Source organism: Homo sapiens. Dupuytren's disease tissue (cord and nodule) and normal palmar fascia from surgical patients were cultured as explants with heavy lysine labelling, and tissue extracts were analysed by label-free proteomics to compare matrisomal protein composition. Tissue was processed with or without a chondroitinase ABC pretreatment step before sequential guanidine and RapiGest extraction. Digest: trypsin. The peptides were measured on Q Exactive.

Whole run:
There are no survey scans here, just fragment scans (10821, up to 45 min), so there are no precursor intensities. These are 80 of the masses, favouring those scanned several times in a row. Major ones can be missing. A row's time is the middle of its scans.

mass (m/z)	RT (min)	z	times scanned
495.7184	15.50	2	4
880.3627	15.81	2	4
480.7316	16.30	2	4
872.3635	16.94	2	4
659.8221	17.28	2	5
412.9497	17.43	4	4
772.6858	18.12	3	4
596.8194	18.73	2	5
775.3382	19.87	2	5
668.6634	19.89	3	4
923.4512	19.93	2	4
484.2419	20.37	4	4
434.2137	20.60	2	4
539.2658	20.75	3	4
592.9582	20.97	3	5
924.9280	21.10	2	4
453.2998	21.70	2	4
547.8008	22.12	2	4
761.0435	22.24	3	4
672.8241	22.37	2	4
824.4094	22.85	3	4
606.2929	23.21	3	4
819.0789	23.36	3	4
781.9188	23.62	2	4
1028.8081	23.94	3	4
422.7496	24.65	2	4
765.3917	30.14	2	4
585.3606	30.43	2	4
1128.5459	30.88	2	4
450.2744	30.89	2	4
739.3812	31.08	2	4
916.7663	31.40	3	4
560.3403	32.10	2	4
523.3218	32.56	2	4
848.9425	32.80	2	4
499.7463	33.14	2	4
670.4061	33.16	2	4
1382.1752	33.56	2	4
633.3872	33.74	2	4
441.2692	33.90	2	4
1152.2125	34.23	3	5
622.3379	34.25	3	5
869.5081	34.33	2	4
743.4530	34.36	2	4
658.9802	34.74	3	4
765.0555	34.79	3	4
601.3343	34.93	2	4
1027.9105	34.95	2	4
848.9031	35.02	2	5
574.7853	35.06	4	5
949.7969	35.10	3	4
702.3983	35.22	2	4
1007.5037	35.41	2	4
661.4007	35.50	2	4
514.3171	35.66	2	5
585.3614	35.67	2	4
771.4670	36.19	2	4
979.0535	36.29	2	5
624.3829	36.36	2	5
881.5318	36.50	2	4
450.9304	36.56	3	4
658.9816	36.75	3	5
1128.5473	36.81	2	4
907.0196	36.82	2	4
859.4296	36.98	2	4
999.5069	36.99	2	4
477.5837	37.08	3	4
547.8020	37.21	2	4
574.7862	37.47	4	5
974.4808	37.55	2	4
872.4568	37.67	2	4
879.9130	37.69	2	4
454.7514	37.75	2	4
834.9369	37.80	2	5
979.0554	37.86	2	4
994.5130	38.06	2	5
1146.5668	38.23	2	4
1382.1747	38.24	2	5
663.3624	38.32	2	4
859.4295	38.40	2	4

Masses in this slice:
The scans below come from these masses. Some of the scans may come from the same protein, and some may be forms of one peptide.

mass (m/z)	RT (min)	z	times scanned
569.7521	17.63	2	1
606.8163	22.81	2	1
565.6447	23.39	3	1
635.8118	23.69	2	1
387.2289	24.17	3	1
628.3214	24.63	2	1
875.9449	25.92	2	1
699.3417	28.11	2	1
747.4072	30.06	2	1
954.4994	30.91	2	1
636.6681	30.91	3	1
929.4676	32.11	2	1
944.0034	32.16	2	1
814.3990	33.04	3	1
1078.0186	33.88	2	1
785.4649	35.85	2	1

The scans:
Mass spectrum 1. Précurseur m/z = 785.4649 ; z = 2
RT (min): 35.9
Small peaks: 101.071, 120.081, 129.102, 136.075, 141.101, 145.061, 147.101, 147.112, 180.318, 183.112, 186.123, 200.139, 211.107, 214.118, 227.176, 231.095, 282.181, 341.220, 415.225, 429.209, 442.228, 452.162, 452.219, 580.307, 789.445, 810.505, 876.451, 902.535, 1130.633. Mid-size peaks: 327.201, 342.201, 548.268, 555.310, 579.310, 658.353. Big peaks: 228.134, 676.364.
Peptide call: INVLDLIIPPSFTK
Confidence in the match: firm
Source protein: Titin (TTN, Q8WZ42)
Peaks accounted for: immonium F = 120.08 | y1-H2O = 129.10 | y1 = 147.11 | NV-CO internal = 186.12 | a2 = 200.14 | b2-NH3 = 211.11 | NV internal = 214.12 | LI internal = 227.18 | b2 = 228.13 | b3 = 327.20 | LDL internal = 342.20 | PPSF internal = 429.21 | NVLD internal = 442.23 | b5 = 555.31 | y5 = 579.31 | y6-H2O = 658.35 | y6 = 676.36 | y7 = 789.45 | y8 = 902.54 | y10 = 1130.63

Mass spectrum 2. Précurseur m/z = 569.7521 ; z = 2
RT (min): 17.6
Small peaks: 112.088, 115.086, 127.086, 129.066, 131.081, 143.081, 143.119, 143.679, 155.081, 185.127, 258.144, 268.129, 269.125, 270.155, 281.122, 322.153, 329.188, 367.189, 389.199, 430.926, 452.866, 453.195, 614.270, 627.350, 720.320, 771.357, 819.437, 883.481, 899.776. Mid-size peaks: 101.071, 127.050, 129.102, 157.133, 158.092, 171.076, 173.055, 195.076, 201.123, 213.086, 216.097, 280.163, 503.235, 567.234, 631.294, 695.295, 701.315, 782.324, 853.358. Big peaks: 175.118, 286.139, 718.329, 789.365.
Peptide call: GDIASQNMM(ox)R
Confidence in the match: good
Also possible: GDIASQNM(ox)MR, speculative
Same sequence; the site is what is uncertain.
Source protein: Collagen alpha-1(XII) chain (COL12A1, Q99715)
Peaks accounted for under the best match: immonium Q = 101.07 | immonium R-NH3 = 112.09 | y1-NH3 = 158.09 | b2 = 173.06 | y1 = 175.12 | a3 = 258.14 | b3-H2O = 268.13 | b3 = 286.14 | y2 = 322.15 | y3 = 453.20 | y4-CH4SO = 503.24 | y4 = 567.23 | y5-CH4SO = 631.29 | y5 = 695.30 | y6-CH4SO = 718.33 | y6 = 782.32 | y7-CH4SO = 789.37 | y7 = 853.36

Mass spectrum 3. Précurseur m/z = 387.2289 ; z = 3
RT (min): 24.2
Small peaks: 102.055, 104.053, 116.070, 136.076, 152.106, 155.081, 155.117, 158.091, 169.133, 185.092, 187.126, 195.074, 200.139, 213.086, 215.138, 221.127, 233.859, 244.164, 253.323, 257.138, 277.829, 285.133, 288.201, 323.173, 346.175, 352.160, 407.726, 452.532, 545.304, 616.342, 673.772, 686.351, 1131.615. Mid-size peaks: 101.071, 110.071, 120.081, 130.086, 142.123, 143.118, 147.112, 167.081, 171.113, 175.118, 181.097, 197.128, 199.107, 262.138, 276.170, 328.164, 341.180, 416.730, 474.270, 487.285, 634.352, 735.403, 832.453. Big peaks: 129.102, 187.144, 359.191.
Peptide call: ITIPTFKPDK
Confidence in the match: firm
Source protein: Titin (TTN, Q8WZ42)
Peaks accounted for: immonium F = 120.08 | y1-H2O = 129.10 | y1-NH3 = 130.09 | y1 = 147.11 | PT-CO internal = 171.11 | PT-H2O internal = 181.10 | PD-CO internal = 185.09 | a2 = 187.14 | b2-H2O = 197.13 | PT internal = 199.11 | PD internal = 213.09 | b2 = 215.14 | y2 = 262.14 | FK internal = 276.17 | PTF-H2O internal = 328.16 | y3-H2O = 341.18 | PTF internal = 346.18 | y3 = 359.19 | y7-H2O(2+) = 407.73 | y7(2+) = 416.73 | PTFK internal = 474.27 | y4 = 487.29 | y5-H2O = 616.34 | y5 = 634.35 | PTFKPD internal = 686.35 | y6 = 735.40 | y7 = 832.45

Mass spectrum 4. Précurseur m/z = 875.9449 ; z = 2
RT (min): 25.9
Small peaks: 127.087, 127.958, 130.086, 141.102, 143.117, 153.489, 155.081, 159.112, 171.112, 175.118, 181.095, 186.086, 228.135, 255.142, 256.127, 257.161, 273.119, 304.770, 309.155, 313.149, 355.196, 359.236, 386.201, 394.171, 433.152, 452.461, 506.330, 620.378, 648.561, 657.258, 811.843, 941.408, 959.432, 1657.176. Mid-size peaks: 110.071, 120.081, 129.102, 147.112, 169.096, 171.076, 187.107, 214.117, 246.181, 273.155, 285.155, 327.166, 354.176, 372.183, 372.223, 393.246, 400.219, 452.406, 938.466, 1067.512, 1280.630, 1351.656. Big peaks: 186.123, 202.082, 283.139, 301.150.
Peptide call: VSNVAGGVEC(cam)SANLFVK
Confidence in the match: firm
Source protein: Titin (TTN, Q8WZ42)
Peaks accounted for: immonium F = 120.08 | y1-H2O = 129.10 | y1-NH3 = 130.09 | VA-CO internal = 143.12 | y1 = 147.11 | a2 = 159.11 | b2-H2O = 169.10 | VA internal = 171.11 | AN internal = 186.09 | NV-CO internal = 186.12 | b2 = 187.11 | SN internal = 202.08 | NV internal = 214.12 | NL internal = 228.14 | y2 = 246.18 | SAN internal = 273.12 | a3 = 273.16 | b3-H2O = 283.14 | NVA internal = 285.16 | b3 = 301.15 | a4 = 372.22 | SANL internal = 386.20 | y3 = 393.25 | b4 = 400.22 | y4 = 506.33 | y5 = 620.38 | y8 = 938.47 | y9 = 1067.51 | y12 = 1280.63 | y13 = 1351.66

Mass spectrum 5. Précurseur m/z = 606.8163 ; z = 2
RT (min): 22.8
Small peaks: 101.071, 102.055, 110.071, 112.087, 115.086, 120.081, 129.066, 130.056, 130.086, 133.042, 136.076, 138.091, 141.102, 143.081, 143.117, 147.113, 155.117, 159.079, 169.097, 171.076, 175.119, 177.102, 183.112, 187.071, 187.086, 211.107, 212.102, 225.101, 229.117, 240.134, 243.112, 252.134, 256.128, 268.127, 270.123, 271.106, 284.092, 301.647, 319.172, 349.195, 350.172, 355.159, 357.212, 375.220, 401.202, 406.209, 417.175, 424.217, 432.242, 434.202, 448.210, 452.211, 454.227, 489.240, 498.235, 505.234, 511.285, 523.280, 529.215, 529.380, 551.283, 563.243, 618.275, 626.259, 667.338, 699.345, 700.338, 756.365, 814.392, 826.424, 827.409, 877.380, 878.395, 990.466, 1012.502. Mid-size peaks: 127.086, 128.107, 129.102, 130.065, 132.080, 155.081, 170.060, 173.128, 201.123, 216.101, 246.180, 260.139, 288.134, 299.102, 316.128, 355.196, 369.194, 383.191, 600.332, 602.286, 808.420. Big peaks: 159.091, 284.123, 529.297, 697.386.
Peptide call: VTWEPAPGEVK
Confidence in the match: firm
Source protein: Collagen alpha-1(XII) chain (COL12A1, Q99715)
Peaks accounted for: immonium E = 102.06 | PG-CO internal = 127.09 | y1-H2O = 129.10 | y1-NH3 = 130.09 | PA-CO internal = 141.10 | y1 = 147.11 | PG internal = 155.08 | immonium W = 159.09 | PA internal = 169.10 | a2 = 173.13 | b2-H2O = 183.11 | GE internal = 187.07 | b2 = 201.12 | EV-H2O internal = 211.11 | EV internal = 229.12 | y2 = 246.18 | TW-CO internal = 260.14 | TW-H2O internal = 270.12 | PGE internal = 284.12 | TW internal = 288.13 | WE internal = 316.13 | y7(2+) = 349.20 | APGE internal = 355.16 | y3-H2O = 357.21 | b3-H2O = 369.19 | y3 = 375.22 | PGEV internal = 383.19 | TWE internal = 417.18 | y4 = 432.24 | PAPGE internal = 452.21 | b4-H2O = 498.24 | y5-H2O = 511.29 | y5 = 529.30 | PAPGEV internal = 551.28 | y6 = 600.33 | y7 = 697.39 | y8-H2O = 808.42 | y8 = 826.42 | y9 = 1012.50

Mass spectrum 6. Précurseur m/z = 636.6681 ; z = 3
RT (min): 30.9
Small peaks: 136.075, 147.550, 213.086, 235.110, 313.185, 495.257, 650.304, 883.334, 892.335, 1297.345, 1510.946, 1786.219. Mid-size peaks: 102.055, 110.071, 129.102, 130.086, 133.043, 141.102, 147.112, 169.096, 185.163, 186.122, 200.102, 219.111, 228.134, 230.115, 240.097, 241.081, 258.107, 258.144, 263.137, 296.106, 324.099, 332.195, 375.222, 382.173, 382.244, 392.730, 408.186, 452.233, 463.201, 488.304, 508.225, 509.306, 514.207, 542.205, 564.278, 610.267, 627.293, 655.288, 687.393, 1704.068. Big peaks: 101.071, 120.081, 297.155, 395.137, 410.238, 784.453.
Peptide call: C(cam)YAFLLVQEPAQIVEK
Confidence in the match: firm
Source protein: Titin (TTN, Q8WZ42)
Peaks accounted for: immonium Q = 101.07 | immonium E = 102.06 | immonium F = 120.08 | y1-H2O = 129.10 | y1-NH3 = 130.09 | a1 = 133.04 | immonium Y = 136.08 | PA-CO internal = 141.10 | y1 = 147.11 | PA internal = 169.10 | AQ internal = 200.10 | AF internal = 219.11 | VQ internal = 228.13 | QE-H2O internal = 240.10 | QE internal = 258.11 | y2-H2O = 258.14 | a2 = 296.11 | PAQ internal = 297.16 | AQI internal = 313.19 | b2 = 324.10 | AFL internal = 332.20 | y3 = 375.22 | YAF internal = 382.17 | y7(2+) = 392.73 | b3 = 395.14 | PAQI internal = 410.24 | y4 = 488.30 | YAFL internal = 495.26 | PAQIV internal = 509.31 | a4 = 514.21 | b4 = 542.21 | a5 = 627.29 | b5 = 655.29 | y6 = 687.39 | y7 = 784.45

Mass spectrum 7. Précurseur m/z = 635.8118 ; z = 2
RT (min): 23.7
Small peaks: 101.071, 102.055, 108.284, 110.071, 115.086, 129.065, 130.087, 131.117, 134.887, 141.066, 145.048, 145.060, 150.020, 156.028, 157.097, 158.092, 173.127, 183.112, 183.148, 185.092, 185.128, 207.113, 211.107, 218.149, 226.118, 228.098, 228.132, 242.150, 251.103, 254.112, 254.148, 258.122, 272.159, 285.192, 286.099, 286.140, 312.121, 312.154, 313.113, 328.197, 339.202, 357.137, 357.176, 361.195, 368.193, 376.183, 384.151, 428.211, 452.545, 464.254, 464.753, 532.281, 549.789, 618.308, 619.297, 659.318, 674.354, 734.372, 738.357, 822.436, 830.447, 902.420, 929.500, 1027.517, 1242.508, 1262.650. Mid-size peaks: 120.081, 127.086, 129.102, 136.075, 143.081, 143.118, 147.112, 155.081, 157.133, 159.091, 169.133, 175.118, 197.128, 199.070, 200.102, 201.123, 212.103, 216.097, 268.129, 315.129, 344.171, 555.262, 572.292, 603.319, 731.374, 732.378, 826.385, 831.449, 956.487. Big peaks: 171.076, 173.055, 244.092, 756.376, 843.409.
Peptide call: DGAALSPSPNWR
Confidence in the match: firm
Source protein: Titin (TTN, Q8WZ42)
Peaks accounted for: GA-CO internal = 101.07 | AA-CO internal = 115.09 | GA internal = 129.07 | AA internal = 143.08 | a2 = 145.06 | SP-CO internal = 157.10 | AL-CO internal = 157.13 | y1-NH3 = 158.09 | immonium W = 159.09 | b2 = 173.06 | LS-CO internal = 173.13 | y1 = 175.12 | LS-H2O internal = 183.11 | SP internal = 185.09 | AL internal = 185.13 | GAA internal = 200.10 | LS internal = 201.12 | PN internal = 212.10 | a3 = 216.10 | b3 = 244.09 | ALS-H2O internal = 254.15 | ALS internal = 272.16 | b4 = 315.13 | y2-NH3 = 344.17 | y2 = 361.20 | b5 = 428.21 | y10(2+) = 549.79 | y4-NH3 = 555.26 | y4 = 572.29 | y5 = 659.32 | y6 = 756.38 | y7-NH3 = 826.39 | y7 = 843.41 | y8 = 956.49

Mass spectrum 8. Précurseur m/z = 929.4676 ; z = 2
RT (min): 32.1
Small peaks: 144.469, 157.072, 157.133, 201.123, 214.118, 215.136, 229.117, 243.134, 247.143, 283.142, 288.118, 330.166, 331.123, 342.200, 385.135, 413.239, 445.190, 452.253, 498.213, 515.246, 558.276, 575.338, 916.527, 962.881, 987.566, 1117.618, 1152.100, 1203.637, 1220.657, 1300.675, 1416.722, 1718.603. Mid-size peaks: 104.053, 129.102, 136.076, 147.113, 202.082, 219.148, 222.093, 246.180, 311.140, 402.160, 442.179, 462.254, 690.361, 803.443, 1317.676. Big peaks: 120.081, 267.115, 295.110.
Peptide call: MYFVNSEAILDITDVK
Confidence in the match: firm
Source protein: Titin (TTN, Q8WZ42)
Peaks accounted for: immonium M = 104.05 | immonium F = 120.08 | y1-H2O = 129.10 | immonium Y = 136.08 | y1 = 147.11 | LD-CO internal = 201.12 | NS internal = 202.08 | VN internal = 214.12 | IT internal = 215.14 | FV-CO internal = 219.15 | LD internal = 229.12 | y2 = 246.18 | FV internal = 247.14 | a2 = 267.12 | SEA internal = 288.12 | b2 = 295.11 | DIT internal = 330.17 | NSE internal = 331.12 | ILD internal = 342.20 | NSEA internal = 402.16 | AILD internal = 413.24 | b3 = 442.18 | DITD internal = 445.19 | y4 = 462.25 | y5 = 575.34 | y6 = 690.36 | y7 = 803.44 | y8 = 916.53 | y9 = 987.57 | y11 = 1203.64 | y12 = 1317.68

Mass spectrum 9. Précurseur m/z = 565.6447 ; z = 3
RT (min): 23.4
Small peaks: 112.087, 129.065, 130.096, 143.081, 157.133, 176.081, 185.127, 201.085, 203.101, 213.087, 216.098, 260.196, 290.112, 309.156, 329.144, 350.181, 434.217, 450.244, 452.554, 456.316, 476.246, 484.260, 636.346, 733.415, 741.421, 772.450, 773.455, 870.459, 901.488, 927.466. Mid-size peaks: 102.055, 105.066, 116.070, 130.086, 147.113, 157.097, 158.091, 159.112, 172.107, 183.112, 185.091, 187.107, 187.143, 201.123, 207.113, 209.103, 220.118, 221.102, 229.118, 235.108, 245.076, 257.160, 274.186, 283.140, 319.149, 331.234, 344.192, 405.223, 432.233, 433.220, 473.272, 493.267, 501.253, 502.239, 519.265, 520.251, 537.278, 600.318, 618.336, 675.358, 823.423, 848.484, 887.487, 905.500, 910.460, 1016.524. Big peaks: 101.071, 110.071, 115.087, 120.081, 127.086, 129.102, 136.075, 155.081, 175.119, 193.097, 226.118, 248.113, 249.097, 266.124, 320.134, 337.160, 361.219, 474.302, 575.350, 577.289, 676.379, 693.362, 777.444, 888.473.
Peptide call: QHALSVGPQTTTLSVR
Confidence in the match: firm
Source protein: Collagen alpha-1(XII) chain (COL12A1, Q99715)
Peaks accounted for: a1 = 101.07 | immonium H = 110.07 | immonium R-NH3 = 112.09 | GP-CO internal = 127.09 | VG-CO internal = 129.10 | GP internal = 155.08 | VG internal = 157.10 | AL-CO internal = 157.13 | y1-NH3 = 158.09 | SV-CO internal = 159.11 | y3-H2O(2+) = 172.11 | y1 = 175.12 | LS-H2O internal = 183.11 | TT-H2O internal = 185.09 | AL internal = 185.13 | SV internal = 187.11 | LS internal = 201.12 | TT internal = 203.10 | HA internal = 209.10 | PQ internal = 226.12 | b2-H2O = 248.11 | b2-NH3 = 249.10 | y2-NH3 = 257.16 | b2 = 266.12 | y2 = 274.19 | GPQ internal = 283.14 | b3-H2O = 319.15 | b3-NH3 = 320.13 | b3 = 337.16 | y3-NH3 = 344.19 | y3 = 361.22 | b4-H2O = 432.23 | b4-NH3 = 433.22 | b4 = 450.24 | y4 = 474.30 | y9-NH3(2+) = 493.27 | b10-H2O(2+) = 501.25 | b5-H2O = 519.27 | b5-NH3 = 520.25 | b5 = 537.28 | y5 = 575.35 | b6-H2O = 618.34 | b6 = 636.35 | b7-H2O = 675.36 | b7 = 693.36 | y7 = 777.44 | y8-H2O = 887.49 | y8-NH3 = 888.47 | y8 = 905.50

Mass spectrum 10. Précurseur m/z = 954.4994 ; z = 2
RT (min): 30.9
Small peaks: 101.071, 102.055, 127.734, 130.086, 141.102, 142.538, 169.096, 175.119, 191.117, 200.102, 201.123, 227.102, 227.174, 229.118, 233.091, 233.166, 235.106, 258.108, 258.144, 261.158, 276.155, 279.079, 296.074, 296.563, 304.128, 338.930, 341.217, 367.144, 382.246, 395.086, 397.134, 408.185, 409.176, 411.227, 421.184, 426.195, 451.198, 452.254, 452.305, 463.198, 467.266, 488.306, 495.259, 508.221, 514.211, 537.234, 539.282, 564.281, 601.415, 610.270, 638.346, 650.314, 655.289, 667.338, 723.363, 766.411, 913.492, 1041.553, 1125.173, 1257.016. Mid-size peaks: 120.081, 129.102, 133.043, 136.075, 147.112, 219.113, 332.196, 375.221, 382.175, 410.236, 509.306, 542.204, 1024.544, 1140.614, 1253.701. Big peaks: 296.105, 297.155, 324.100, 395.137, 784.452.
Same neutral mass as scan 6, in a different charge state and at about the same time. Recurring here: that scan's b2, b3, b4, b5, y1, y3, y4 and y7.
Peptide call: C(cam)YAFLLVQEPAQIVEK
Confidence in the match: firm
Source protein: Titin (TTN, Q8WZ42)
Peaks accounted for: immonium Q = 101.07 | immonium E = 102.06 | immonium F = 120.08 | y1-H2O = 129.10 | y1-NH3 = 130.09 | a1 = 133.04 | immonium Y = 136.08 | PA-CO internal = 141.10 | y1 = 147.11 | PA internal = 169.10 | AF-CO internal = 191.12 | AQ internal = 200.10 | VE-CO internal = 201.12 | AF internal = 219.11 | EP internal = 227.10 | LL internal = 227.17 | VE internal = 229.12 | FL-CO internal = 233.17 | YA internal = 235.11 | QE internal = 258.11 | y2-H2O = 258.14 | FL internal = 261.16 | y2 = 276.16 | a2 = 296.11 | PAQ internal = 297.16 | b2 = 324.10 | AFL internal = 332.20 | LVQ internal = 341.22 | a3 = 367.14 | y3 = 375.22 | YAF internal = 382.18 | b3 = 395.14 | PAQI internal = 410.24 | QEPA internal = 426.20 | y4 = 488.31 | YAFL internal = 495.26 | PAQIV internal = 509.31 | a4 = 514.21 | b4 = 542.20 | PAQIVE internal = 638.35 | b5 = 655.29 | y7 = 784.45 | y8 = 913.49 | y9 = 1041.55 | y10 = 1140.61 | y11 = 1253.70

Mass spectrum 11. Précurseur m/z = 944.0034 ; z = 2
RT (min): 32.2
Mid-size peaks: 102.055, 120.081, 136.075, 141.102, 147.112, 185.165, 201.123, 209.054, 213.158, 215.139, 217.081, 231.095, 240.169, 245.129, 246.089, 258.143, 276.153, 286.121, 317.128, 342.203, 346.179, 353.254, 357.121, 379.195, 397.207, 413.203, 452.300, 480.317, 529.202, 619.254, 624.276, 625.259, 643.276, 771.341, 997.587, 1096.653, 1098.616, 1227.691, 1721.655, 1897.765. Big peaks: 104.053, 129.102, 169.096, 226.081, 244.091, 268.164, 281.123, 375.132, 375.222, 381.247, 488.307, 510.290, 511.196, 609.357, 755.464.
Peptide call: ENMATLMVLEPAVIVEK
Confidence in the match: firm
Source protein: Titin (TTN, Q8WZ42)
Peaks accounted for: a1 = 102.06 | immonium M = 104.05 | y1-H2O = 129.10 | PA-CO internal = 141.10 | y1 = 147.11 | PA internal = 169.10 | VL-CO internal = 185.17 | VL internal = 213.16 | TL internal = 215.14 | b2-H2O = 226.08 | b2 = 244.09 | LM internal = 245.13 | NM internal = 246.09 | y2-H2O = 258.14 | PAV internal = 268.16 | y2 = 276.15 | NMA internal = 317.13 | VLE internal = 342.20 | TLM internal = 346.18 | b3-H2O = 357.12 | b3 = 375.13 | y3 = 375.22 | PAVI internal = 381.25 | EPAV internal = 397.21 | PAVIV internal = 480.32 | y4 = 488.31 | b5-H2O = 529.20 | PAVIVE internal = 609.36 | b6-NH3 = 643.28 | y7 = 755.46 | y9 = 997.59 | y10 = 1096.65 | y11 = 1227.69

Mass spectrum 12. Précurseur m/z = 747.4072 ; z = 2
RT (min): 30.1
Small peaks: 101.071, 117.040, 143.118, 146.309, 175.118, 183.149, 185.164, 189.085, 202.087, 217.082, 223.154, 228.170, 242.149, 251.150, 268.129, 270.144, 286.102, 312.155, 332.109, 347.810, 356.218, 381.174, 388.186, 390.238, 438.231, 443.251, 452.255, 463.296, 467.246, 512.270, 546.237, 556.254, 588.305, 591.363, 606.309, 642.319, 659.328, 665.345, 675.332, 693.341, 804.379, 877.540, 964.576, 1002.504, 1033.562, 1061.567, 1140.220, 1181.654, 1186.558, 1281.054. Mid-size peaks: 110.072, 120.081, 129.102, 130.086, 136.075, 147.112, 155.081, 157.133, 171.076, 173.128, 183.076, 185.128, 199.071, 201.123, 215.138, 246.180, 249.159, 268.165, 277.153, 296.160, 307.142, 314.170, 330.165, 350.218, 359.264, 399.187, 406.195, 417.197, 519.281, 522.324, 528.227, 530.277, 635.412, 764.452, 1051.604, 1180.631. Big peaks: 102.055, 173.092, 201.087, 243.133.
Peptide call: EALESSLELYLVK
Confidence in the match: firm
Source protein: Titin (TTN, Q8WZ42)
Peaks accounted for: a1 = 102.06 | y1-H2O = 129.10 | y1-NH3 = 130.09 | immonium Y = 136.08 | y1 = 147.11 | AL-CO internal = 157.13 | a2 = 173.09 | SL-CO internal = 173.13 | b2-H2O = 183.08 | AL internal = 185.13 | ES-CO internal = 189.09 | ES-H2O internal = 199.07 | b2 = 201.09 | SL internal = 201.12 | b2 isotope = 202.09 | LE-CO internal = 215.14 | ES internal = 217.08 | y2-H2O = 228.17 | LE internal = 243.13 | y2 = 246.18 | LY-CO internal = 249.16 | LY internal = 277.15 | b3-H2O = 296.16 | LES-H2O internal = 312.16 | b3 = 314.17 | LES internal = 330.17 | LEL internal = 356.22 | y3 = 359.26 | ELY-H2O internal = 388.19 | LYL internal = 390.24 | ELY internal = 406.20 | LESS internal = 417.20 | SLEL internal = 443.25 | LELY internal = 519.28 | y4 = 522.32 | y5 = 635.41 | y6 = 764.45 | y7 = 877.54 | y8 = 964.58 | y9 = 1051.60 | y10 = 1180.63

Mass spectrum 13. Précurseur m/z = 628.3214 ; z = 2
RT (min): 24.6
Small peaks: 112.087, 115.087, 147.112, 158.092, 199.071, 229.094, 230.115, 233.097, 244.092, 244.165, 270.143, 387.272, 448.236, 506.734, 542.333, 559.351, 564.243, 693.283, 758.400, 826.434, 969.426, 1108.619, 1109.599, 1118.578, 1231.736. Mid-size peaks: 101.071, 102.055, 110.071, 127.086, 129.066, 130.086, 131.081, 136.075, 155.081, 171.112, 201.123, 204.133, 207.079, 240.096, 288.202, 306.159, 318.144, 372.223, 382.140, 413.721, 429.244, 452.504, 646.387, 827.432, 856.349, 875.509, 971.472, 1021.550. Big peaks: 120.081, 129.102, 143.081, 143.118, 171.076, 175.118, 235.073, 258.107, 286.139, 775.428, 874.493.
Peptide call: M(ox)SFVESTAVLR
Confidence in the match: firm
Source protein: Titin (TTN, Q8WZ42)
Peaks accounted for: immonium E = 102.06 | immonium R-NH3 = 112.09 | immonium F = 120.08 | y1-NH3 = 158.09 | b2-CH4SO = 171.08 | y1 = 175.12 | a2 = 207.08 | b2 = 235.07 | y2 = 288.20 | b3-CH4SO = 318.14 | b3 = 382.14 | y3 = 387.27 | y8-NH3(2+) = 429.24 | y5-NH3 = 542.33 | y5 = 559.35 | y6 = 646.39 | y7-NH3 = 758.40 | y7 = 775.43 | y8 = 874.49 | y9 = 1021.55
Likely interfering peptide: LGDLYEEEMR, 2+, precursor 627.79. Ions: b2 = 171.11 | b3 = 286.14 | y2 = 306.16 | y4 = 564.24 | y5 = 693.28 | y6 = 856.35 | y7 = 969.43

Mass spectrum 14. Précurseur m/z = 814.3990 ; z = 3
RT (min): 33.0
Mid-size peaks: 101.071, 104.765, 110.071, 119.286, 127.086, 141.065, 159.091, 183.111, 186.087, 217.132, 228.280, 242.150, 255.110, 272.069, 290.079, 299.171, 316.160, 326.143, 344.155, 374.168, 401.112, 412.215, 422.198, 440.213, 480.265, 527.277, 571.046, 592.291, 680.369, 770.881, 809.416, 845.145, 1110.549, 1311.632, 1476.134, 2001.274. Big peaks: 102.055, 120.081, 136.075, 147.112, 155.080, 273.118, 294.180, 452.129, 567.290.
Peptide call: GTNALLQC(cam)EVSGTGPFEISWFK
Confidence in the match: good
Source protein: Titin (TTN, Q8WZ42)
Peaks accounted for: immonium Q = 101.07 | immonium E = 102.06 | immonium F = 120.08 | GP-CO internal = 127.09 | b2-H2O = 141.07 | y1 = 147.11 | GP internal = 155.08 | immonium W = 159.09 | NA internal = 186.09 | LQ internal = 242.15 | b3-H2O = 255.11 | C(cam)E-H2O internal = 272.07 | b3 = 273.12 | C(cam)E internal = 290.08 | y2 = 294.18 | NAL internal = 299.17 | a4 = 316.16 | b4-H2O = 326.14 | b4 = 344.16 | PFE internal = 374.17 | b5-NH3 = 440.21 | y8(2+) = 527.28 | y4 = 567.29 | y5 = 680.37 | y6 = 809.42 | y9 = 1110.55

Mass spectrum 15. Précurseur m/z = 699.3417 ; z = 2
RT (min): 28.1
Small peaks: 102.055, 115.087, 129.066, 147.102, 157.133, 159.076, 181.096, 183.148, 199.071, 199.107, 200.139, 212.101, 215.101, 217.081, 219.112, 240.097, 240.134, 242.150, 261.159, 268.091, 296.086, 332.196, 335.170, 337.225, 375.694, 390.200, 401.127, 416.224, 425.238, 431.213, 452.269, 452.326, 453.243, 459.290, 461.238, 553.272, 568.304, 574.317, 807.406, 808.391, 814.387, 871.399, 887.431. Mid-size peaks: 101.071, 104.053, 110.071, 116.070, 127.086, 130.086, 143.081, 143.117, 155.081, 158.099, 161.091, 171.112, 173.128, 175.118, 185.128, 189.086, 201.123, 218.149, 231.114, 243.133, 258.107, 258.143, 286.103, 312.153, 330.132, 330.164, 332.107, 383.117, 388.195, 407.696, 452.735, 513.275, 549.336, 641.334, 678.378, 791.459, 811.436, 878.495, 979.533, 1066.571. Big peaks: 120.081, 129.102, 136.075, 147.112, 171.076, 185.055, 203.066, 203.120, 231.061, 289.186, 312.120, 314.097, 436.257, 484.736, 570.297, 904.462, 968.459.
Peptide call: DDTSTSLELFAAK
Confidence in the match: firm
Source protein: Titin (TTN, Q8WZ42)
Peaks accounted for: immonium E = 102.06 | immonium F = 120.08 | y1-H2O = 129.10 | y1-NH3 = 130.09 | y1 = 147.11 | y2-H2O = 200.14 | y2-NH3 = 201.12 | a2 = 203.07 | y2 = 218.15 | b2 = 231.06 | y3 = 289.19 | SLE-H2O internal = 312.15 | b3-H2O = 314.10 | SLE internal = 330.16 | b3 = 332.11 | LFA internal = 332.20 | ELF internal = 390.20 | b4-H2O = 401.13 | TSLE internal = 431.21 | y4 = 436.26 | ELFA internal = 461.24 | y5 = 549.34 | y6 = 678.38 | y7 = 791.46 | y8 = 878.50 | y9 = 979.53 | y10 = 1066.57

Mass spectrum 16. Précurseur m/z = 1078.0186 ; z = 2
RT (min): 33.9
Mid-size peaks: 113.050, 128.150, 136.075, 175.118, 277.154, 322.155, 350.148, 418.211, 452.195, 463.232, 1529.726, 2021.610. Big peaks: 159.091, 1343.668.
Peptide call: IYWYWPEDNVC(cam)ELVIR
Confidence in the match: good
Source protein: Titin (TTN, Q8WZ42)
Peaks accounted for: immonium Y = 136.08 | immonium W = 159.09 | y1 = 175.12 | b2 = 277.15 | YW-CO internal = 322.16 | YW internal = 350.15 | b3 = 463.23 | y11 = 1343.67 | y12 = 1529.73

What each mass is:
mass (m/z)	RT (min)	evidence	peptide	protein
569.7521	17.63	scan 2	GDIASQNMM(ox)R (site uncertain)	COL12A1
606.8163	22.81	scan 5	VTWEPAPGEVK	COL12A1
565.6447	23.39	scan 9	QHALSVGPQTTTLSVR	COL12A1
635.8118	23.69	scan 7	DGAALSPSPNWR	TTN
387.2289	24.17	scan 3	ITIPTFKPDK	TTN
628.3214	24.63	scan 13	M(ox)SFVESTAVLR	TTN
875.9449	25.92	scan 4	VSNVAGGVEC(cam)SANLFVK	TTN
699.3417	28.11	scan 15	DDTSTSLELFAAK	TTN
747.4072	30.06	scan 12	EALESSLELYLVK	TTN
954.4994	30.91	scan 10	C(cam)YAFLLVQEPAQIVEK	TTN
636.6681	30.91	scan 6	C(cam)YAFLLVQEPAQIVEK	TTN
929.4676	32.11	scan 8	MYFVNSEAILDITDVK	TTN
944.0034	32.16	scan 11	ENMATLMVLEPAVIVEK	TTN
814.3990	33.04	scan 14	GTNALLQC(cam)EVSGTGPFEISWFK	TTN
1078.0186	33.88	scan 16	IYWYWPEDNVC(cam)ELVIR	TTN
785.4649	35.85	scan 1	INVLDLIIPPSFTK	TTN

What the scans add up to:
- Scans 1, 3, 4, 6, 7, 8, 10, 11, 12, 13, 14, 15 and 16: 12 peptides of Titin (TTN, Q8WZ42). These scans cover residues 2059-2068, 2124-2139, 4514-4525, 4713-4728, 4772-4793, 5184-5196, 5207-5223, 5275-5285, 5593-5606, 5746-5758, 6058-6073 and 6620-6636 of its 34350 residues.
- Scans 2, 5 and 9: 3 peptides of Collagen alpha-1(XII) chain (COL12A1, Q99715). These scans cover residues 377-392, 1105-1115 and 2896-2905 of its 3063 residues.